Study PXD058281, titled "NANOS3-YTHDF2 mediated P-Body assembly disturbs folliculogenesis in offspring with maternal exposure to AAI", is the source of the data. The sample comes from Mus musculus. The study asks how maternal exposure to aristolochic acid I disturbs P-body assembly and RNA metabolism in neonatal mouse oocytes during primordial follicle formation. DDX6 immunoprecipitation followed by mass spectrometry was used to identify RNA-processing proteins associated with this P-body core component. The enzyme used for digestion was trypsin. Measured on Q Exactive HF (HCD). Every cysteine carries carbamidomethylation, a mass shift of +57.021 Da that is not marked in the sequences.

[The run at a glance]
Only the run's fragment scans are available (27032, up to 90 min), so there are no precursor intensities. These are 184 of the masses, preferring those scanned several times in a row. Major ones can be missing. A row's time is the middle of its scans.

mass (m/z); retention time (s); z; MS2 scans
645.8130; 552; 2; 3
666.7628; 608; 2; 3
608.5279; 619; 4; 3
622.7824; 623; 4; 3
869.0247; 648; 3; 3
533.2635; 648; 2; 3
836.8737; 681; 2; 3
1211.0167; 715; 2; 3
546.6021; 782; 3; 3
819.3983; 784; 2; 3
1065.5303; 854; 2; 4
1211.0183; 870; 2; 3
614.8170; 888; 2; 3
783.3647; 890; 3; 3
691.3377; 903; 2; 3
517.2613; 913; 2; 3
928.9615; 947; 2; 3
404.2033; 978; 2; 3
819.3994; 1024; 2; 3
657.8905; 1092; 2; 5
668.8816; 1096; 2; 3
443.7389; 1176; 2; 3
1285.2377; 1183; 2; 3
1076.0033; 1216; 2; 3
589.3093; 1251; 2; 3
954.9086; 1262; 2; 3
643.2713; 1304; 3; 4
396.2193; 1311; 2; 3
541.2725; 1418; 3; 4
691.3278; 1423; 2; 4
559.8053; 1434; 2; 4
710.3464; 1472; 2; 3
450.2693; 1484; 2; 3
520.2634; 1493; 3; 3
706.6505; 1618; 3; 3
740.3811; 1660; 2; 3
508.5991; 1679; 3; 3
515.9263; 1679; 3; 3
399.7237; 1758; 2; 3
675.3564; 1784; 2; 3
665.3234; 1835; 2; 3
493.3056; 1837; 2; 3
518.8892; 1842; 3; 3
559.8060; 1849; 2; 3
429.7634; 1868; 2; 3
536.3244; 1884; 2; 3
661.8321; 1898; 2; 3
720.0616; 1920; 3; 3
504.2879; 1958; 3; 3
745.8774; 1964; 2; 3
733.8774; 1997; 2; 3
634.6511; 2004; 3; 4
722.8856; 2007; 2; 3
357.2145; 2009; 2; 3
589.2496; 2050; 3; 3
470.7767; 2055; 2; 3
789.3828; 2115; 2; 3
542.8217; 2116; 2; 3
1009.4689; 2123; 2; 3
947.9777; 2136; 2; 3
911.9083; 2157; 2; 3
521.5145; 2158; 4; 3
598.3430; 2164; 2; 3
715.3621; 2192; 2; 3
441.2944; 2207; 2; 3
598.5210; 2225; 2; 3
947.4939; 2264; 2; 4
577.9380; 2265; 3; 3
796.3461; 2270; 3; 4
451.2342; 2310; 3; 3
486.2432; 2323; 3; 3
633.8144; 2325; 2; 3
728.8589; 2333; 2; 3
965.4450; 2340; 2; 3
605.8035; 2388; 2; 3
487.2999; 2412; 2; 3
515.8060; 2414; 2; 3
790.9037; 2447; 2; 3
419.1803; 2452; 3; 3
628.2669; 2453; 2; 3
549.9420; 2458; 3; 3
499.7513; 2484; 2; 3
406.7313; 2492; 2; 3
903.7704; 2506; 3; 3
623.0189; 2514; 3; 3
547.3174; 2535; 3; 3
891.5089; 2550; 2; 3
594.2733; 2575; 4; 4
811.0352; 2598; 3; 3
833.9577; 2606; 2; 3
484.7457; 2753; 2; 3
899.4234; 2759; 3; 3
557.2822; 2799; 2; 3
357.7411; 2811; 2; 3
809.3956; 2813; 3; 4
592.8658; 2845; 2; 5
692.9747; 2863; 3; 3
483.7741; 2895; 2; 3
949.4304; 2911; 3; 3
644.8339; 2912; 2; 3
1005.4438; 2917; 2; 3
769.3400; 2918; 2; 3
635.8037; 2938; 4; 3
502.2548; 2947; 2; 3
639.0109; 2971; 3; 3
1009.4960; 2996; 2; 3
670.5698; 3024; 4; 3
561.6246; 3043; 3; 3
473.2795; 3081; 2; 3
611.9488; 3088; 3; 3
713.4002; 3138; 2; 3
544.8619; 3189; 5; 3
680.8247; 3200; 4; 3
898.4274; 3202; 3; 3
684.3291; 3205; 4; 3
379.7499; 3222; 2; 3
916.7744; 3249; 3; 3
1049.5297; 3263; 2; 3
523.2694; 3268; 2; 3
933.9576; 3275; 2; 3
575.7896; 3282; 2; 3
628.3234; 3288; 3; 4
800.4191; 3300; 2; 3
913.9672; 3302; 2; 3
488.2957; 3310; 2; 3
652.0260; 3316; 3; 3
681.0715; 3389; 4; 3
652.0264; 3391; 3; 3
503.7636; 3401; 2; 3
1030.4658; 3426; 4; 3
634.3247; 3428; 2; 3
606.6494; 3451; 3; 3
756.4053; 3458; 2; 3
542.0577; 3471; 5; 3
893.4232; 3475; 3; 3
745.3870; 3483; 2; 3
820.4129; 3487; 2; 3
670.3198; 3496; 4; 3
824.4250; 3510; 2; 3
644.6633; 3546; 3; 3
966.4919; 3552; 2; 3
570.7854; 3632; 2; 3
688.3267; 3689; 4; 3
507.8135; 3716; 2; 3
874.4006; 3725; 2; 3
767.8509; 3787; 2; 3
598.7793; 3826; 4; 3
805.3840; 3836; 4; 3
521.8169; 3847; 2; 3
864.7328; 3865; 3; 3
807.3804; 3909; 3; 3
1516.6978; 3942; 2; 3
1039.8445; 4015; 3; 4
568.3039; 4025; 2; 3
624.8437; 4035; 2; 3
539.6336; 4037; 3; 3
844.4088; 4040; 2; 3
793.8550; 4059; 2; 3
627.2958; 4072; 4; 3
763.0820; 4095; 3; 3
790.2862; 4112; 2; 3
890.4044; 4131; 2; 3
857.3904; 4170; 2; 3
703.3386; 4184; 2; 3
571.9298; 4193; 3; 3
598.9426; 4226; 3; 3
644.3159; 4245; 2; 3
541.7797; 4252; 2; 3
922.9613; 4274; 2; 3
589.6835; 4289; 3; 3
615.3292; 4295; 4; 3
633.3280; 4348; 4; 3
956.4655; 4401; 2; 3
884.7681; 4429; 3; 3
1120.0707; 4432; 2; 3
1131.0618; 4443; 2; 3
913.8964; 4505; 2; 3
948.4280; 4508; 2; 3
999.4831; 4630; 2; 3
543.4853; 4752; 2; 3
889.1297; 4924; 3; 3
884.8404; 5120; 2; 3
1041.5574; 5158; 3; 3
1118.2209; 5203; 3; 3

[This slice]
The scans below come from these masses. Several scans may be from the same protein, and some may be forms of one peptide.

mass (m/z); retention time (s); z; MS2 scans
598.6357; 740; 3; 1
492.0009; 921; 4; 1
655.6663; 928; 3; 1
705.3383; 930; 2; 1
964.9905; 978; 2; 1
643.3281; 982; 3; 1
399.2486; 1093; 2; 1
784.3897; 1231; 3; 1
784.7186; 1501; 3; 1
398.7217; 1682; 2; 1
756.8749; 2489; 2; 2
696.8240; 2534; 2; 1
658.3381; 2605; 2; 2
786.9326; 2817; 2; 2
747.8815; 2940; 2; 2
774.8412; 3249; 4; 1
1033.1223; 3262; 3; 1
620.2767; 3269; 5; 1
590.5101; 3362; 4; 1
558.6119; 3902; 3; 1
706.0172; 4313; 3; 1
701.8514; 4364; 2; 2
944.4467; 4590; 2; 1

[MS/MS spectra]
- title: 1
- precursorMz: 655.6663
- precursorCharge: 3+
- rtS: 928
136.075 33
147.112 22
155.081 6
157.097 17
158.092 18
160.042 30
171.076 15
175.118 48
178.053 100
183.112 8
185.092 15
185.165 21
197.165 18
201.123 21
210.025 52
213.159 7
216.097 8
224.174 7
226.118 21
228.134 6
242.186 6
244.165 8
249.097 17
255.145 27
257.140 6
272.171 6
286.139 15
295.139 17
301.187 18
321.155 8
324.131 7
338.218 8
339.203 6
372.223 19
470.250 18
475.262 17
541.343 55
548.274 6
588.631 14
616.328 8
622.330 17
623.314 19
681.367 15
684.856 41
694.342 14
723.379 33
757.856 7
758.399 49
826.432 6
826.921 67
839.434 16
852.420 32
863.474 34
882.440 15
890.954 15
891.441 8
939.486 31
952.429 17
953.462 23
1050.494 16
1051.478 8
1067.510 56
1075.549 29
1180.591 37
Possible identities: {"SPQHFHRPDQGINIYR": 0.99}
Fragment assignments:
mz,ion
175.12,y1
863.47,y7
1075.55,y9
616.33,y10 2+
684.86,y11 2+
758.40,y12 2+
826.92,y13 2+
890.95,y14 2+
939.49,y15 2+
185.09,b2
757.86,b13 2+
158.09,y1-NH3
321.16,y2-NH3
548.27,y4-NH3
882.44,y14-NH3 2+
295.14,b3-H2O
157.10,a2
136.08,Y immonium
Further peaks fit a co-eluting peptide: KLNTETFGVSGR, 2+, precursor 654.85. Ions: b2 242.19, y5 475.26, y6 622.33, y7 723.38, y8 852.42, y9 953.46, y10 1067.51, y11 1180.59

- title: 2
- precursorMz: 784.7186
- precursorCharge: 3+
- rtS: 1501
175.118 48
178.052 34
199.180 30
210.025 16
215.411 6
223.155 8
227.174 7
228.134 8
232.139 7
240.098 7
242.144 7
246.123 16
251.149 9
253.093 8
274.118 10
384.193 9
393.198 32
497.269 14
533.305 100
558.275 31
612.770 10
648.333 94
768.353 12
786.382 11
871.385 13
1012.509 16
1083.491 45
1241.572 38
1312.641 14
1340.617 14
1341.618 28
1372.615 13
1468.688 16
Possible identities: {"SWQRPQGQDTGVQVHN[Deamidated]SLTGR": 0.98}
Fragment assignments:
mz,ion
175.12,y1
232.14,y2
533.31,y5
648.33,y6
393.20,y7 2+
1012.51,y9
274.12,b2
558.28,b4
1083.49,b9
1241.57,b11
1340.62,b12
1468.69,b13
768.35,y7-NH3
384.19,y7-H2O 2+
612.77,b11-NH3 2+
246.12,a2
1312.64,a12
228.13,internal-VQ
253.09,internal-HN[Deamidated]

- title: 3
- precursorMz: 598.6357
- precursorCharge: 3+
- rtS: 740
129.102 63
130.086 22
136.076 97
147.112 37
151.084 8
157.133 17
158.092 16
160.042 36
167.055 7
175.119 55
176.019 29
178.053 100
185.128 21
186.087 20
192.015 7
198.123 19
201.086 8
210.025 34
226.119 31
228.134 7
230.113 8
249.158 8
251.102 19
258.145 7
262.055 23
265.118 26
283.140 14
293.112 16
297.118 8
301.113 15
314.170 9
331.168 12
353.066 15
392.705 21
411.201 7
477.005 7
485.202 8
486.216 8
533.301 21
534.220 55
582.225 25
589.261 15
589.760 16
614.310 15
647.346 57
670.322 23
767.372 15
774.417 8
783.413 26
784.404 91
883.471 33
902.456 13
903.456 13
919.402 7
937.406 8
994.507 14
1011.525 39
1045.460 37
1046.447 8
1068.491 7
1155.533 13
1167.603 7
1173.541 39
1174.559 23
Possible identities: {"PQGQDTGVQVHNSLTGR": 0.99}
Fragment assignments:
mz,ion
175.12,y1
533.30,y5
647.35,y6
784.40,y7
392.71,y7 2+
883.47,y8
1011.53,y9
226.12,b2
283.14,b3
411.20,b4
158.09,y1-NH3
767.37,y7-NH3
994.51,y9-NH3
198.12,a2
258.15,internal-TGV
301.11,internal-GQD

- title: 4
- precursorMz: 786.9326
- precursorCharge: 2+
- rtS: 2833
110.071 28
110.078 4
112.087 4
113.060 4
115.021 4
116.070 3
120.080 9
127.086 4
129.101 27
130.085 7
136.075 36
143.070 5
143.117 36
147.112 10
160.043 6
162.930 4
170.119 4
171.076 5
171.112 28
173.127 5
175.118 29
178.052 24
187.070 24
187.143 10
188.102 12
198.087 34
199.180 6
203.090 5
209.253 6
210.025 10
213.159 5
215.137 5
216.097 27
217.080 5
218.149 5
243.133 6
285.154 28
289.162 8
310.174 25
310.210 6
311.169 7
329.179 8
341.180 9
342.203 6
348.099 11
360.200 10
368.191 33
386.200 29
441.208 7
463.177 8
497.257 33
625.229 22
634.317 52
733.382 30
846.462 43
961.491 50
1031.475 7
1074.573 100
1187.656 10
Possible identities: {"AVNTILDLVHHANR": 0.99}
Fragment assignments:
mz,ion
175.12,y1
289.16,y2
360.20,y3
497.26,y4
634.32,y5
733.38,y6
846.46,y7
961.49,y8
1074.57,y9
1187.66,y10
171.11,b2
285.15,b3
386.20,b4
368.19,b4-H2O
143.12,a2
187.14,internal-TI-CO
188.10,internal-NT-CO
198.09,internal-NT-H2O
213.16,internal-LV
215.14,internal-TI
216.10,internal-NT
311.17,internal-NTI-H2O
329.18,internal-NTI
342.20,internal-ILD
110.07,H immonium
112.09,R-NH3 immonium

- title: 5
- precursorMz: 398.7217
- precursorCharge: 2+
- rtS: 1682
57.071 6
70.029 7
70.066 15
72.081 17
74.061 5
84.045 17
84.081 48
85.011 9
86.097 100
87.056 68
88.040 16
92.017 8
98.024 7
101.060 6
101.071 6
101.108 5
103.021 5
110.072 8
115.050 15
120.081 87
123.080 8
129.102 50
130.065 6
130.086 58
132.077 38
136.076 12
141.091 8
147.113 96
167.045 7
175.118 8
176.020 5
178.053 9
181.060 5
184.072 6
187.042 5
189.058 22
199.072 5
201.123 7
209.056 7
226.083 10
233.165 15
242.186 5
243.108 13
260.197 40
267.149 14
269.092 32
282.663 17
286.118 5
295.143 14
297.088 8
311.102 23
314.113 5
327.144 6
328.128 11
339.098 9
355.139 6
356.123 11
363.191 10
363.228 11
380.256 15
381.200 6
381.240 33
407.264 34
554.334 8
Possible identities: {"QGGFFIK": 0.95}
Fragment assignments:
mz,ion
147.11,y1
260.20,y2
407.26,y3
554.33,y4
243.11,b3
129.10,y1-H2O
130.09,y1-NH3
242.19,y2-H2O
226.08,b3-NH3
101.07,a1
84.05,Q-NH3 immonium
84.08,K-NH3 immonium
86.10,L/I immonium
101.11,K immonium
120.08,F immonium

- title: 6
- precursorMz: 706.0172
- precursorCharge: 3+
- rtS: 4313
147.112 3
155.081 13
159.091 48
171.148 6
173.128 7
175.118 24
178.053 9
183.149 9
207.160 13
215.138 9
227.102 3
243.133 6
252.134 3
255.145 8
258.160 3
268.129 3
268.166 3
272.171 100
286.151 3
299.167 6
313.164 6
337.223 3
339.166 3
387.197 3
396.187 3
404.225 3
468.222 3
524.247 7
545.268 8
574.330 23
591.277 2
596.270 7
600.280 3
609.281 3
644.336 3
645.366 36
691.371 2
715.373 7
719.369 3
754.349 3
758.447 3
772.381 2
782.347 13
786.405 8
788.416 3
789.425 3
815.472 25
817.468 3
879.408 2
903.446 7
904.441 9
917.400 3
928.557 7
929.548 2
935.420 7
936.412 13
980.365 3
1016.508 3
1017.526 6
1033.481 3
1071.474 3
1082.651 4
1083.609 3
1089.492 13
Possible identities: {"IETDHWPGPPSLAAVGTDPR": 0.99}
Fragment assignments:
mz,ion
175.12,y1
272.17,y2
387.20,y3
545.27,y5
644.34,y6
715.37,y7
786.41,y8
243.13,b2
596.27,b5
782.35,b6
879.41,b7
936.41,b8
1033.48,b9
609.28,b11 2+
255.15,y2-NH3
600.28,b11-H2O 2+
215.14,a2
754.35,a6
155.08,internal-PG
252.13,internal-PGP
339.17,internal-GPPS
159.09,W immonium

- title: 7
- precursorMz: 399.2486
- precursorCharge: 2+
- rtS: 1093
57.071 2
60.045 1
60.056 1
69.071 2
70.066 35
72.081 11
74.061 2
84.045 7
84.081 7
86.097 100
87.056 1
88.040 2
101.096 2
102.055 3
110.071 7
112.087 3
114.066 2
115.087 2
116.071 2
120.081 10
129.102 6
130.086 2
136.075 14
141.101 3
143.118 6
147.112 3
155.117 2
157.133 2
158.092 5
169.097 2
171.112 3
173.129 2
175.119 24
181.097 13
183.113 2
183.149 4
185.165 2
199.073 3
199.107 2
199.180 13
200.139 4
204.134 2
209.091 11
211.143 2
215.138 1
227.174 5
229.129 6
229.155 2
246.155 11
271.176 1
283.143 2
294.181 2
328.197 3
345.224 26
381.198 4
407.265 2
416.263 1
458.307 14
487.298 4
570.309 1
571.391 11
Possible identities: {"EPLIVAR": 0.98}
Fragment assignments:
mz,ion
175.12,y1
246.16,y2
345.22,y3
458.31,y4
571.39,y5
158.09,y1-NH3
229.13,y2-NH3
328.20,y3-NH3
209.09,b2-H2O
102.06,a1
199.11,a2
143.12,internal-VA-CO
171.11,internal-VA
183.15,internal-PL-CO
199.18,internal-LI-CO
211.14,internal-PL
227.17,internal-LI
70.07,P immonium
72.08,V immonium
84.05,E-H2O immonium
86.10,L/I immonium
112.09,R-NH3 immonium

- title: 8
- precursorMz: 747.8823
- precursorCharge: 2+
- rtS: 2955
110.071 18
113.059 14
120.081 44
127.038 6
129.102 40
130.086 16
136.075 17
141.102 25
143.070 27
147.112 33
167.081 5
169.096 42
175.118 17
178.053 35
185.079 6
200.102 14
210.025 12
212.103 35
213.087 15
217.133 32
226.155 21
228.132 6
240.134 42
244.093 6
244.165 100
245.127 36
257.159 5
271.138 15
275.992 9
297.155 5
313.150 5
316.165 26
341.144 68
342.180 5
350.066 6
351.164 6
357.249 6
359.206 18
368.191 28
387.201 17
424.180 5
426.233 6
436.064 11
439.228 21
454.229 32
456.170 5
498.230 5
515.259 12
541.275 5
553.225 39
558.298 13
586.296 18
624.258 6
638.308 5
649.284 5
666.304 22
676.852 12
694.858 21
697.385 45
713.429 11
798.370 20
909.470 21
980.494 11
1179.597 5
Possible identities: {"FPAAQAPDPNEIPK": 0.99}
Fragment assignments:
mz,ion
147.11,y1
244.17,y2
357.25,y3
697.39,y6
909.47,y8
980.49,y9
1179.60,y11
245.13,b2
316.17,b3
387.20,b4
515.26,b5
586.30,b6
798.37,b8
129.10,y1-H2O
130.09,y1-NH3
226.16,y2-H2O
498.23,b5-NH3
217.13,a2
359.21,a4
558.30,a6
240.13,internal-PAA
271.14,internal-AAQ
297.16,internal-QAP
341.14,internal-PNE
368.19,internal-PAAQ
424.18,internal-PDPN
439.23,internal-PAAQA
454.23,internal-PNEI
456.17,internal-DPNE
553.23,internal-PDPNE
666.30,internal-PDPNEI
120.08,F immonium

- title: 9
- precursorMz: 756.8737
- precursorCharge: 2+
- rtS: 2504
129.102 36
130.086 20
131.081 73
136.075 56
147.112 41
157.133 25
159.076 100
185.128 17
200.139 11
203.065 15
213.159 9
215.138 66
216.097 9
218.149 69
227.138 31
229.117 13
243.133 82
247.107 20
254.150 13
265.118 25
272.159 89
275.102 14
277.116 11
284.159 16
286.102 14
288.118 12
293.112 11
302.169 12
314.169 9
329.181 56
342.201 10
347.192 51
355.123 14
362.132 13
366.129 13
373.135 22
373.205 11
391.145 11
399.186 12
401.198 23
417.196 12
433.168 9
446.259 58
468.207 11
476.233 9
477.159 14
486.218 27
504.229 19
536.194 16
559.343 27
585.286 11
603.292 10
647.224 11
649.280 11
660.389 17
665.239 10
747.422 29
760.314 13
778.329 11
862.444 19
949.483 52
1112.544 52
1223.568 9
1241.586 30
Possible identities: {"SAIEYSDSTLVEAK": 0.99}
Fragment assignments:
mz,ion
147.11,y1
218.15,y2
347.19,y3
446.26,y4
559.34,y5
660.39,y6
747.42,y7
862.44,y8
949.48,y9
1112.54,y10
1241.59,y11
159.08,b2
272.16,b3
401.20,b4
129.10,y1-H2O
130.09,y1-NH3
200.14,y2-H2O
329.18,y3-H2O
1223.57,y11-H2O
254.15,b3-H2O
131.08,a2
373.21,a4
157.13,internal-AI-CO
185.13,internal-AI
203.07,internal-SD
213.16,internal-LV
215.14,internal-TL
229.12,internal-VE
243.13,internal-IE
265.12,internal-EY-CO
275.10,internal-EY-H2O
284.16,internal-STL-H2O
293.11,internal-EY
302.17,internal-STL
314.17,internal-AIE
342.20,internal-LVE
366.13,internal-YSD
391.15,internal-SDST
417.20,internal-DSTL
136.08,Y immonium

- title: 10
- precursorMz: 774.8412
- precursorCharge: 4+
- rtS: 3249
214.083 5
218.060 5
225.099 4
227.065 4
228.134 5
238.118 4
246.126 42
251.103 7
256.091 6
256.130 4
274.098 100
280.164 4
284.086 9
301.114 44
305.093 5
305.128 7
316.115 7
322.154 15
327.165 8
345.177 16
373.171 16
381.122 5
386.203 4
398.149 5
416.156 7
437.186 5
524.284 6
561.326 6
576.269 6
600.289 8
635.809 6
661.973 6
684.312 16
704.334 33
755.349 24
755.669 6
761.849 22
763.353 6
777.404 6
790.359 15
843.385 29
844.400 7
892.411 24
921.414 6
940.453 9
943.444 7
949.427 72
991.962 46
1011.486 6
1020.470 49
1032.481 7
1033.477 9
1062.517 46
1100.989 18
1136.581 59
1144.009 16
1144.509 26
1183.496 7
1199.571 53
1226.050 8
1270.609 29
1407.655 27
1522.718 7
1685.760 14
Possible identities: {"SDAVSWYSCGPTVYDHAHLGHACSYVR picked at isotope +1": 0.99}
Fragment assignments:
mz,ion
524.28,y4
684.31,y5
755.35,y6
892.41,y7
949.43,y8
1062.52,y9
1199.57,y10
600.29,y10 2+
1270.61,y11
635.81,y11 2+
1407.66,y12
704.33,y12 2+
1522.72,y13
761.85,y13 2+
1685.76,y14
843.39,y14 2+
943.44,y16 2+
991.96,y17 2+
1020.47,y18 2+
1144.01,y20 2+
274.10,b3
373.17,b4
1011.49,y18-H2O 2+
256.09,b3-H2O
345.18,a4
218.06,internal-CG
238.12,internal-GPT-H2O
251.10,internal-YS
256.13,internal-GPT
305.09,internal-SCG
416.16,internal-YDH
576.27,internal-PTVYD
1144.51,y20 2+ iso1

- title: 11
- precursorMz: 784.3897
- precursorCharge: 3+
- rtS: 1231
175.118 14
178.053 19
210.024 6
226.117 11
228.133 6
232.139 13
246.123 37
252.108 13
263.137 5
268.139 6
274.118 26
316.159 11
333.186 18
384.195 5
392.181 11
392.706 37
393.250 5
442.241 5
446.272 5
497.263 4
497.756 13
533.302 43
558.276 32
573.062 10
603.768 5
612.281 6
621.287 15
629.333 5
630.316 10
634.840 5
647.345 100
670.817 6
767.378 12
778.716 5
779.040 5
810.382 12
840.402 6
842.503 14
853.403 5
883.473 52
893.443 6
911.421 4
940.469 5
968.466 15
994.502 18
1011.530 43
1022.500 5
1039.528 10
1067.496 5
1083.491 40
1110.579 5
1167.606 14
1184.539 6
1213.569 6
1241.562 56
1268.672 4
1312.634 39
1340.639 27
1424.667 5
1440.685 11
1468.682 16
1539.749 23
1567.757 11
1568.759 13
Compared with scan 2, the neutral mass is about 0.99 Da lighter. The peaks in common include scan 2's b4, b9, b11, b12, b13, y1, y2 and y5. Moved by the same mass, divided by the ion's charge: that scan's y6 to 647.35, y7 2+ to 392.71, y9 to 1011.53.
Possible identities: {"SWQRPQGQDTGVQVHNSLTGR": 0.99}
Fragment assignments:
mz,ion
175.12,y1
232.14,y2
333.19,y3
446.27,y4
533.30,y5
647.35,y6
392.71,y7 2+
883.47,y8
442.24,y8 2+
1011.53,y9
1167.61,y11
1268.67,y12
634.84,y12 2+
1568.76,y15
1039.53,y19 2+
274.12,b2
558.28,b4
840.40,b7
968.47,b8
1083.49,b9
1184.54,b10
1241.56,b11
621.29,b11 2+
1340.64,b12
670.82,b12 2+
1468.68,b13
1567.76,b14
316.16,y3-NH3
629.33,y6-H2O
630.32,y6-NH3
767.38,y7-NH3
384.20,y7-NH3 2+
994.50,y9-NH3
497.26,y9-H2O 2+
497.76,y9-NH3 2+
612.28,b11-H2O 2+
246.12,a2
940.47,a8
1213.57,a11
1312.63,a12
1440.69,a13
778.72,p-NH3 3+
226.12,internal-PQ
228.13,internal-VQ
252.11,internal-HN

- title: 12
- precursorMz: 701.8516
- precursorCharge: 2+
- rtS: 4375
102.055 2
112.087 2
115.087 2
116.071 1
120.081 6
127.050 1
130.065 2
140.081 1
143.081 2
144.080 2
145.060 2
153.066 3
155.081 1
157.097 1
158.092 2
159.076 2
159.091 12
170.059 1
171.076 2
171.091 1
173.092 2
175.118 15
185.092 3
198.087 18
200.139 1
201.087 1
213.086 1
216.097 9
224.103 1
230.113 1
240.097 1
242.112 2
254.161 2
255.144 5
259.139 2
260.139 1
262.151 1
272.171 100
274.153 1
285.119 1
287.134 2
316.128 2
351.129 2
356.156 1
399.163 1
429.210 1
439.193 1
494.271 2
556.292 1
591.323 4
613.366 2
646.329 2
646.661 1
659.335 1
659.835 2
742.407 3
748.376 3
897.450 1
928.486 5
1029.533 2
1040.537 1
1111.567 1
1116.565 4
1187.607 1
Possible identities: {"GSAASTWELLDPR": 0.99}
Fragment assignments:
mz,ion
175.12,y1
272.17,y2
613.37,y5
742.41,y6
928.49,y7
1029.53,y8
1116.57,y9
1187.61,y10
145.06,b2
216.10,b3
287.13,b4
158.09,y1-NH3
254.16,y2-H2O
255.14,y2-NH3
127.05,b2-H2O
198.09,b3-H2O
356.16,b5-H2O
259.14,a4
115.09,internal-AA-CO
143.08,internal-AA
159.08,internal-SA
185.09,internal-DP-CO
213.09,internal-DP
230.11,internal-SAA
316.13,internal-WE
429.21,internal-WEL
102.06,E immonium
112.09,R-NH3 immonium
159.09,W immonium

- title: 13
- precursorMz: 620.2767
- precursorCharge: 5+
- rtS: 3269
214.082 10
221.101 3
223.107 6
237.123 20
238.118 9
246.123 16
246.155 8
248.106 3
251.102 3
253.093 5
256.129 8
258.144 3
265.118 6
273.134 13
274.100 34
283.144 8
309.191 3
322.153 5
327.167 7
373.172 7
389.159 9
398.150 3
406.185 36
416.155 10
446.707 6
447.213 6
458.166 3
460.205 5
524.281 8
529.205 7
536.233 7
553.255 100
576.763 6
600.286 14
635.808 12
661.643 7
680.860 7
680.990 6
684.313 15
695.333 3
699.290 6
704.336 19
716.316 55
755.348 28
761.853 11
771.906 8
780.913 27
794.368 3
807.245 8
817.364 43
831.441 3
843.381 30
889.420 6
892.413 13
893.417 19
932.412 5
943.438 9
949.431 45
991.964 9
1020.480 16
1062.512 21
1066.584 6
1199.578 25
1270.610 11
Possible identities: {"SDAVSWYSCGPTVYDHAHLGHACSYVR picked at isotope +2": 0.99}
Fragment assignments:
mz,ion
524.28,y4
684.31,y5
755.35,y6
892.41,y7
446.71,y7 2+
949.43,y8
1062.51,y9
1199.58,y10
600.29,y10 2+
1270.61,y11
635.81,y11 2+
704.34,y12 2+
761.85,y13 2+
843.38,y14 2+
943.44,y16 2+
991.96,y17 2+
661.64,y17 3+
1020.48,y18 2+
817.36,y21 3+
274.10,b3
373.17,b4
460.21,b5
716.32,b19 3+
932.41,y8-NH3
695.33,y12-H2O 2+
223.11,internal-YS-CO
238.12,internal-GPT-H2O
251.10,internal-YS
253.09,internal-DH
256.13,internal-GPT
258.14,internal-AVS
416.16,internal-YDH
893.42,y7 iso1

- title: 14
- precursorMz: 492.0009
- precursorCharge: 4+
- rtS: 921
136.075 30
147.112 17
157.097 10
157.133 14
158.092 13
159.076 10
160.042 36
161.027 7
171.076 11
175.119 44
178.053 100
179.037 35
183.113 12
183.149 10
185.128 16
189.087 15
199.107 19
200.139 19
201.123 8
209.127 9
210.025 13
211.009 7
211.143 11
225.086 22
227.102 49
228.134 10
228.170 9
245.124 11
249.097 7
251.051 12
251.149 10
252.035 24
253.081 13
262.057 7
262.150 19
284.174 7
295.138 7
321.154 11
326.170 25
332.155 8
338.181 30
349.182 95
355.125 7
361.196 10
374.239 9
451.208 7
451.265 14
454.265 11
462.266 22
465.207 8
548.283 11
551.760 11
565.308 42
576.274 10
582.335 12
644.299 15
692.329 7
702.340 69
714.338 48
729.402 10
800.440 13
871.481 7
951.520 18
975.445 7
Possible identities: {"SPQHFHRPDQGINIYR": 0.90}
Fragment assignments:
mz,ion
175.12,y1
338.18,y2
451.27,y3
565.31,y4
551.76,b9 2+
644.30,b11 2+
158.09,y1-NH3
321.15,y2-NH3
548.28,y4-NH3
295.14,b3-H2O
692.33,b12-NH3 2+
157.10,a2
136.08,Y immonium
Further peaks fit a co-eluting peptide: LAAFGQLHK, 2+, precursor 492.78. Ions: y1 147.11, b2 185.13, y5 582.34, y6 729.40, y7 800.44, y8 871.48

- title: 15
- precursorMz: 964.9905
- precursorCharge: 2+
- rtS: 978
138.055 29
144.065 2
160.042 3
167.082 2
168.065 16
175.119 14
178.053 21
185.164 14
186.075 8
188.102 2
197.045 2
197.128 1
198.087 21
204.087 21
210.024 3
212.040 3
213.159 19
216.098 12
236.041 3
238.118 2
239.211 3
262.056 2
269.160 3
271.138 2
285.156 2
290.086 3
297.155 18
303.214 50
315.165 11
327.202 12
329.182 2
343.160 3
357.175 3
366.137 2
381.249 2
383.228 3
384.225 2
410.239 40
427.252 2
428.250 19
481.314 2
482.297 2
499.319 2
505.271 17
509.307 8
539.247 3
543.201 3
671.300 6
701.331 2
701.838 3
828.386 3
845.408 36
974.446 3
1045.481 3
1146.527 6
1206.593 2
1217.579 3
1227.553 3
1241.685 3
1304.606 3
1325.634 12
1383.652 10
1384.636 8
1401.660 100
Possible identities: {"LVNTVPSATAEPAGDSDKR picked at isotope +1": 0.99}
Fragment assignments:
mz,ion
175.12,y1
303.21,y2
505.27,y4
845.41,y8
974.45,y9
1045.48,y10
1146.53,y11
1217.58,y12
1304.61,y13
1401.66,y14
701.33,y14 2+
213.16,b2
327.20,b3
428.25,b4
828.39,y8-NH3
1383.65,y14-H2O
1384.64,y14-NH3
410.24,b4-H2O
509.31,b5-H2O
185.16,a2
188.10,internal-NT-CO
197.13,internal-VP
198.09,internal-NT-H2O
216.10,internal-NT
297.16,internal-VNT-H2O
315.17,internal-VNT
357.18,internal-PSAT
543.20,internal-PAGDSD
701.84,y14 2+ iso1

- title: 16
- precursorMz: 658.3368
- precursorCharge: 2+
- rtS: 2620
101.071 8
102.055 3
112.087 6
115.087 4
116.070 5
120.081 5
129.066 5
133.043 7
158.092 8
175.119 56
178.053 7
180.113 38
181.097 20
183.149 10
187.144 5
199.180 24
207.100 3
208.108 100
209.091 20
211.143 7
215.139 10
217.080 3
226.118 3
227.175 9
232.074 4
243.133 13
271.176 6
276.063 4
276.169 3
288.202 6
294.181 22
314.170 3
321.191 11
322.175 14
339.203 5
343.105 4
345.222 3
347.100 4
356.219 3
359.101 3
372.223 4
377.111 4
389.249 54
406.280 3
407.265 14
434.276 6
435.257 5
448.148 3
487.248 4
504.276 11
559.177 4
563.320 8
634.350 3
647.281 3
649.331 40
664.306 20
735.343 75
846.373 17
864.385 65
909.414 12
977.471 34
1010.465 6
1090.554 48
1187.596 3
Possible identities: {"QPLLEACDTLR": 0.99}
Fragment assignments:
mz,ion
175.12,y1
288.20,y2
389.25,y3
504.28,y4
664.31,y5
735.34,y6
864.39,y7
977.47,y8
1090.55,y9
1187.60,y10
226.12,b2
339.20,b3
158.09,y1-NH3
271.18,y2-NH3
372.22,y3-NH3
487.25,y4-NH3
647.28,y5-NH3
846.37,y7-H2O
208.11,b2-H2O
209.09,b2-NH3
321.19,b3-H2O
322.18,b3-NH3
434.28,b4-H2O
435.26,b4-NH3
563.32,b5-H2O
634.35,b6-H2O
909.41,b8-H2O
1010.47,b9-H2O
101.07,a1
649.33,p-H2O 2+
183.15,internal-PL-CO
187.14,internal-TL-CO
199.18,internal-LL-CO
211.14,internal-PL
215.14,internal-TL
217.08,internal-DT
227.18,internal-LL
232.07,internal-AC
243.13,internal-LE
276.06,internal-CD
314.17,internal-LEA
347.10,internal-ACD
356.22,internal-LLE
359.10,internal-CDT-H2O
377.11,internal-CDT
448.15,internal-ACDT
102.06,E immonium
112.09,R-NH3 immonium
133.04,C(cam) immonium

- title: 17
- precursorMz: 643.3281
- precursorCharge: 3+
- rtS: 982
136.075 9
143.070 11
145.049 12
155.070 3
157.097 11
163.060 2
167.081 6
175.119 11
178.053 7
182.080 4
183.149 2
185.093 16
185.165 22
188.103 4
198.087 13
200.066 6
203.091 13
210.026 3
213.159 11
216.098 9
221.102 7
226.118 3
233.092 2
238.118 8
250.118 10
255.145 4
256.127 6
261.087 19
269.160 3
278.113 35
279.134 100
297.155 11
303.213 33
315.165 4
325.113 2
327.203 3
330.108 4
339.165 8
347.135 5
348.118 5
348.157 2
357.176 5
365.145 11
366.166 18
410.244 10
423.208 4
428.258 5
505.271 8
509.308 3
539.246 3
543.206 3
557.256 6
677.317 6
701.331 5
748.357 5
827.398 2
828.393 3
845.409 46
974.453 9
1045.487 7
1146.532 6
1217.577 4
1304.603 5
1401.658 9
Possible identities: {"LVNTVPSATAEPAGDSDKR": 0.99}
Fragment assignments:
mz,ion
175.12,y1
303.21,y2
505.27,y4
677.32,y6
339.17,y6 2+
748.36,y7
845.41,y8
423.21,y8 2+
974.45,y9
1045.49,y10
1146.53,y11
1217.58,y12
1304.60,y13
1401.66,y14
701.33,y14 2+
213.16,b2
327.20,b3
366.17,y7-NH3 2+
827.40,y8-H2O
509.31,b5-H2O
185.17,a2
226.12,internal-PAG
238.12,internal-PSA-H2O
256.13,internal-PSA
297.16,internal-VNT-H2O
315.17,internal-VNT
357.18,internal-PSAT
543.21,internal-PAGDSD
557.26,internal-PSATAE

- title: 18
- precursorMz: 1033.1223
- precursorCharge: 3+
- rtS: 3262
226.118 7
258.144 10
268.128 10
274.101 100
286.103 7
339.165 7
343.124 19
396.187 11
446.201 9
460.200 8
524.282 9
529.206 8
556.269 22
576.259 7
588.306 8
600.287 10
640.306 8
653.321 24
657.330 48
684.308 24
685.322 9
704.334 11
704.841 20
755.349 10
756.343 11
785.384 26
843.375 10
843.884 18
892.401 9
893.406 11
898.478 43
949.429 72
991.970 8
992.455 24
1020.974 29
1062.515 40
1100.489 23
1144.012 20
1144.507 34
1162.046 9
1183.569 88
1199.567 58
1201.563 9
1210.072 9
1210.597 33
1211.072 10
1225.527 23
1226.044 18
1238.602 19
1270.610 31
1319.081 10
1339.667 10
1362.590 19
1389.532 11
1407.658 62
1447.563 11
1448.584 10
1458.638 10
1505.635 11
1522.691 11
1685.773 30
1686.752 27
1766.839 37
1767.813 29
Possible identities: {"SDAVSWYSCGPTVYDHAHLGHACSYVR picked at isotope +2": 0.99}
Fragment assignments:
mz,ion
524.28,y4
684.31,y5
755.35,y6
892.40,y7
949.43,y8
1062.52,y9
1199.57,y10
600.29,y10 2+
1270.61,y11
1407.66,y12
704.33,y12 2+
1522.69,y13
1685.77,y14
843.38,y14 2+
991.97,y17 2+
1100.49,y19 2+
1144.01,y20 2+
1225.53,y21 2+
274.10,b3
460.20,b5
1766.84,y15-H2O
1767.81,y15-NH3
258.14,internal-AVS
576.26,internal-PTVYD
704.84,y12 2+ iso1
843.88,y14 2+ iso1
893.41,y7 iso1
1144.51,y20 2+ iso1

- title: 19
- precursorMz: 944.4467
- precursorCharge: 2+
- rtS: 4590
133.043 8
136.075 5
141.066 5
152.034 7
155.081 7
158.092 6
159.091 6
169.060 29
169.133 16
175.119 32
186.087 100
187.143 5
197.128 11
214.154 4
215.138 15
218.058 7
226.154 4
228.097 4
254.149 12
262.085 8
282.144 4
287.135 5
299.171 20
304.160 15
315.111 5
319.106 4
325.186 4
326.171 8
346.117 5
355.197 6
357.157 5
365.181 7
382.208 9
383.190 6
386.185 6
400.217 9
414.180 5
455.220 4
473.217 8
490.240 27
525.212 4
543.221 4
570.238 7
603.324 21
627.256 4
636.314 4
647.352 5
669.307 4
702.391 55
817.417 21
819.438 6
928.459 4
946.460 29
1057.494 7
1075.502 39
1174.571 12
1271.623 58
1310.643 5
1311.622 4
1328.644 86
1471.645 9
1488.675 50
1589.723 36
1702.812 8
Possible identities: {"GQLTCGPVEEDVLWER": 0.99}
Fragment assignments:
mz,ion
175.12,y1
304.16,y2
490.24,y3
603.32,y4
702.39,y5
817.42,y6
946.46,y7
1075.50,y8
1174.57,y9
1271.62,y10
636.31,y10 2+
1328.64,y11
1488.68,y12
1589.72,y13
1702.81,y14
186.09,b2
299.17,b3
400.22,b4
287.14,y2-NH3
473.22,y3-NH3
1057.49,y8-H2O
1310.64,y11-H2O
1311.62,y11-NH3
1471.65,y12-NH3
169.06,b2-NH3
282.14,b3-NH3
382.21,b4-H2O
383.19,b4-NH3
543.22,b5-NH3
158.09,a2
155.08,internal-GP
169.13,internal-PV-CO
187.14,internal-LT-CO
197.13,internal-PV
215.14,internal-LT
218.06,internal-CG
254.15,internal-GPV
262.09,internal-TC
315.11,internal-CGP
319.11,internal-TCG
326.17,internal-PVE
414.18,internal-CGPV
570.24,internal-PVEED
669.31,internal-PVEEDV
133.04,C(cam) immonium
159.09,W immonium

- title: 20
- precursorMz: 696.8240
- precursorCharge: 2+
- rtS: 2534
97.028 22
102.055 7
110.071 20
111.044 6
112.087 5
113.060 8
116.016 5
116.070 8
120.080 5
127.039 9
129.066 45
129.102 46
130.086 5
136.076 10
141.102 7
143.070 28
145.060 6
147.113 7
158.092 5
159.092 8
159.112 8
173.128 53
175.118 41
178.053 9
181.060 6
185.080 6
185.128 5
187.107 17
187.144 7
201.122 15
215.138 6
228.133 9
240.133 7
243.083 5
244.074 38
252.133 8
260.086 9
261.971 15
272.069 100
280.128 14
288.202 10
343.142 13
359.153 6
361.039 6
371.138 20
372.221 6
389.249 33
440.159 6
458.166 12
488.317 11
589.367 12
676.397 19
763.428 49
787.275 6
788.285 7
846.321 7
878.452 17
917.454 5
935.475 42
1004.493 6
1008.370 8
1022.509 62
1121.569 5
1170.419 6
Possible identities: {"[Gln->pyro-Glu]-QCVSGDSSTVTLR": 0.99}
Fragment assignments:
mz,ion
175.12,y1
288.20,y2
389.25,y3
488.32,y4
589.37,y5
676.40,y6
763.43,y7
878.45,y8
935.48,y9
1022.51,y10
1121.57,y11
272.07,b2
371.14,b3
458.17,b4
158.09,y1-NH3
372.22,y3-NH3
1004.49,y10-H2O
440.16,b4-H2O
244.07,a2
343.14,a3
145.06,internal-SG
159.11,internal-VS-CO
173.13,internal-TV-CO
187.11,internal-VS
187.14,internal-TL-CO
201.12,internal-TV
215.14,internal-TL
260.09,internal-SGD
359.15,internal-VSGD
112.09,R-NH3 immonium

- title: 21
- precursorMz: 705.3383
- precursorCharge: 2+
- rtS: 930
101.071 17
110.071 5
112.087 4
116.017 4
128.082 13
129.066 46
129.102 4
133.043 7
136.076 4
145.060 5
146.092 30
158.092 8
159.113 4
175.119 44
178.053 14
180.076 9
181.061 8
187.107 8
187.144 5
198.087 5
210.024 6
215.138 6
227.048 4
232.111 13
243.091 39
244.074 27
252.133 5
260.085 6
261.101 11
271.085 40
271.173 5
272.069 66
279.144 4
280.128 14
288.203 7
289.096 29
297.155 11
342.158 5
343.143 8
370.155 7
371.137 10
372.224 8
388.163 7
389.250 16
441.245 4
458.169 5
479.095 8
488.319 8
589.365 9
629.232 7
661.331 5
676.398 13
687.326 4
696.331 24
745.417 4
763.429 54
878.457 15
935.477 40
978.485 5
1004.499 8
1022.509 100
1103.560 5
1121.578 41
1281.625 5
Compared with scan 20, the neutral mass is about 17.03 Da heavier. The peaks in common include that scan's y4, y5, y6, y7, y8, y9, y10 and y11. Shifted by that mass: that scan's b2 to 289.10, b3 to 388.16.
Possible identities: {"QCVSGDSSTVTLR": 0.99}
Fragment assignments:
mz,ion
175.12,y1
288.20,y2
389.25,y3
488.32,y4
589.37,y5
676.40,y6
763.43,y7
878.46,y8
935.48,y9
1022.51,y10
1121.58,y11
289.10,b2
388.16,b3
158.09,y1-NH3
271.17,y2-NH3
372.22,y3-NH3
745.42,y7-H2O
1004.50,y10-H2O
1103.56,y11-H2O
271.09,b2-H2O
272.07,b2-NH3
370.16,b3-H2O
371.14,b3-NH3
458.17,b4-NH3
629.23,b6-H2O
101.07,a1
261.10,a2
696.33,p-H2O 2+
145.06,internal-SG
159.11,internal-VS-CO
187.11,internal-VS
187.14,internal-TL-CO
215.14,internal-TL
112.09,R-NH3 immonium
133.04,C(cam) immonium

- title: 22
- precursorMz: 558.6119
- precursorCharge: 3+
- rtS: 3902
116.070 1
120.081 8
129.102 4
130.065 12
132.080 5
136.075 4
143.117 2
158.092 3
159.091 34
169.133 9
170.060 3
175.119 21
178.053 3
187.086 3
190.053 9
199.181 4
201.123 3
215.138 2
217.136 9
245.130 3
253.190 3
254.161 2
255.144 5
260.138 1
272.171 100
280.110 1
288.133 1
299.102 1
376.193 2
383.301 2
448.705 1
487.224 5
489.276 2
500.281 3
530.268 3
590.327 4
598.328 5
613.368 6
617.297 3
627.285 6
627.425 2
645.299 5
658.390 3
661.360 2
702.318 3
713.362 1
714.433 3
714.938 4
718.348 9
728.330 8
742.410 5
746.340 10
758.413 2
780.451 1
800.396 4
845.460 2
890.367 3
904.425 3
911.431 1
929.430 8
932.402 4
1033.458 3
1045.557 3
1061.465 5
Compared with scan 12, this peptide measures about 271.13 Da heavier. Shared peaks include scan 12's y1, y2, y5 and y6. Shifted by that mass: scan 12's b3 to 487.22 (b5 here).
Possible identities: {"DRGSAASTWELLDPR": 0.99}
Fragment assignments:
mz,ion
175.12,y1
272.17,y2
500.28,y4
613.37,y5
742.41,y6
487.22,b5
645.30,b7
746.34,b8
1061.47,b10
158.09,y1-NH3
254.16,y2-H2O
255.14,y2-NH3
627.29,b7-H2O
728.33,b8-H2O
617.30,a7
718.35,a8
260.14,internal-TW-CO
288.13,internal-TW
159.09,W immonium

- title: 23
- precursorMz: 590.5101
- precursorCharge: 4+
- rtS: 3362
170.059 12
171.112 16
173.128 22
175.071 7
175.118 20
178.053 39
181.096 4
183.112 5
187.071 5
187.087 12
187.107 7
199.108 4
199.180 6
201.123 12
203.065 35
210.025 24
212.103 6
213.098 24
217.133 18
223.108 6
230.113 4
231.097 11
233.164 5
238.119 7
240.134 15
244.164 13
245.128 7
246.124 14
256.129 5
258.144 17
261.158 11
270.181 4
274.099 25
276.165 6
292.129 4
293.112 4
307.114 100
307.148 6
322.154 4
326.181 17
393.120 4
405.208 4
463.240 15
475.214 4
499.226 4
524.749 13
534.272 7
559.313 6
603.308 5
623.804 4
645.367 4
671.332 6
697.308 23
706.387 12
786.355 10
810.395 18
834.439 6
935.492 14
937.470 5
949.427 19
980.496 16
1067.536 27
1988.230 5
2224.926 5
Possible identities: {"SDAVSWYSCGPTVYDHAHLGH": 0.99}
Fragment assignments:
mz,ion
213.10,y2
326.18,y3
463.24,y4
534.27,y5
671.33,y6
786.36,y7
949.43,y8
475.21,y8 2+
524.75,y9 2+
623.80,y11 2+
203.07,b2
274.10,b3
175.07,a2
238.12,internal-GPT-H2O
240.13,internal-AVS-H2O
256.13,internal-GPT
258.14,internal-AVS

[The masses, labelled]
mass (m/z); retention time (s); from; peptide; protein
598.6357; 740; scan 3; PQGQDTGVQVHNSLTGR; Cars2
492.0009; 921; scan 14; SPQHFHRPDQGINIYR; a variant or close relative of Ablim1
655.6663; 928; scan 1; SPQHFHRPDQGINIYR; a variant or close relative of Ablim1
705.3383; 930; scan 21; QCVSGDSSTVTLR; Cars2
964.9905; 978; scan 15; LVNTVPSATAEPAGDSDKR picked at isotope +1; a variant or close relative of Cars2
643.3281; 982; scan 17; LVNTVPSATAEPAGDSDKR; a variant or close relative of Cars2
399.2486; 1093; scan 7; EPLIVAR; Cars2
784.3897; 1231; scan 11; SWQRPQGQDTGVQVHNSLTGR; Cars2
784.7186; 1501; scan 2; SWQRPQGQDTGVQVHN[Deamidated]SLTGR; Cars2
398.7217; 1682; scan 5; QGGFFIK; Ablim1
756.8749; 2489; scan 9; SAIEYSDSTLVEAK; Cars2
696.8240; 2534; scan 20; [Gln->pyro-Glu]-QCVSGDSSTVTLR; Cars2
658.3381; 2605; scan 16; QPLLEACDTLR; Cars2
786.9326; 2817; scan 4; AVNTILDLVHHANR; Cars2
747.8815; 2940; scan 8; FPAAQAPDPNEIPK; Ablim1
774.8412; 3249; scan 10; SDAVSWYSCGPTVYDHAHLGHACSYVR picked at isotope +1; Cars2
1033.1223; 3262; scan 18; SDAVSWYSCGPTVYDHAHLGHACSYVR picked at isotope +2; Cars2
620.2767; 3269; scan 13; SDAVSWYSCGPTVYDHAHLGHACSYVR picked at isotope +2; Cars2
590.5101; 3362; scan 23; SDAVSWYSCGPTVYDHAHLGH; Cars2
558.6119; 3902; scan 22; DRGSAASTWELLDPR; Cars2
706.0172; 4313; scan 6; IETDHWPGPPSLAAVGTDPR; Ablim1
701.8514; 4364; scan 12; GSAASTWELLDPR; Cars2
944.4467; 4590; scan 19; GQLTCGPVEEDVLWER; Cars2

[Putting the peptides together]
- Scans 1, 5, 6, 8 and 14: 4 peptides of Actin-binding LIM protein 1 (Ablim1, Q8K4G5) or of its close relatives.
- Scans 2, 3, 4, 7, 9, 10, 11, 12, 13, 15, 16, 17, 18, 19, 20, 21, 22 and 23: 13 peptides of Probable cysteine--tRNA ligase, mitochondrial (Cars2, Q8BYM8) or of its close relatives.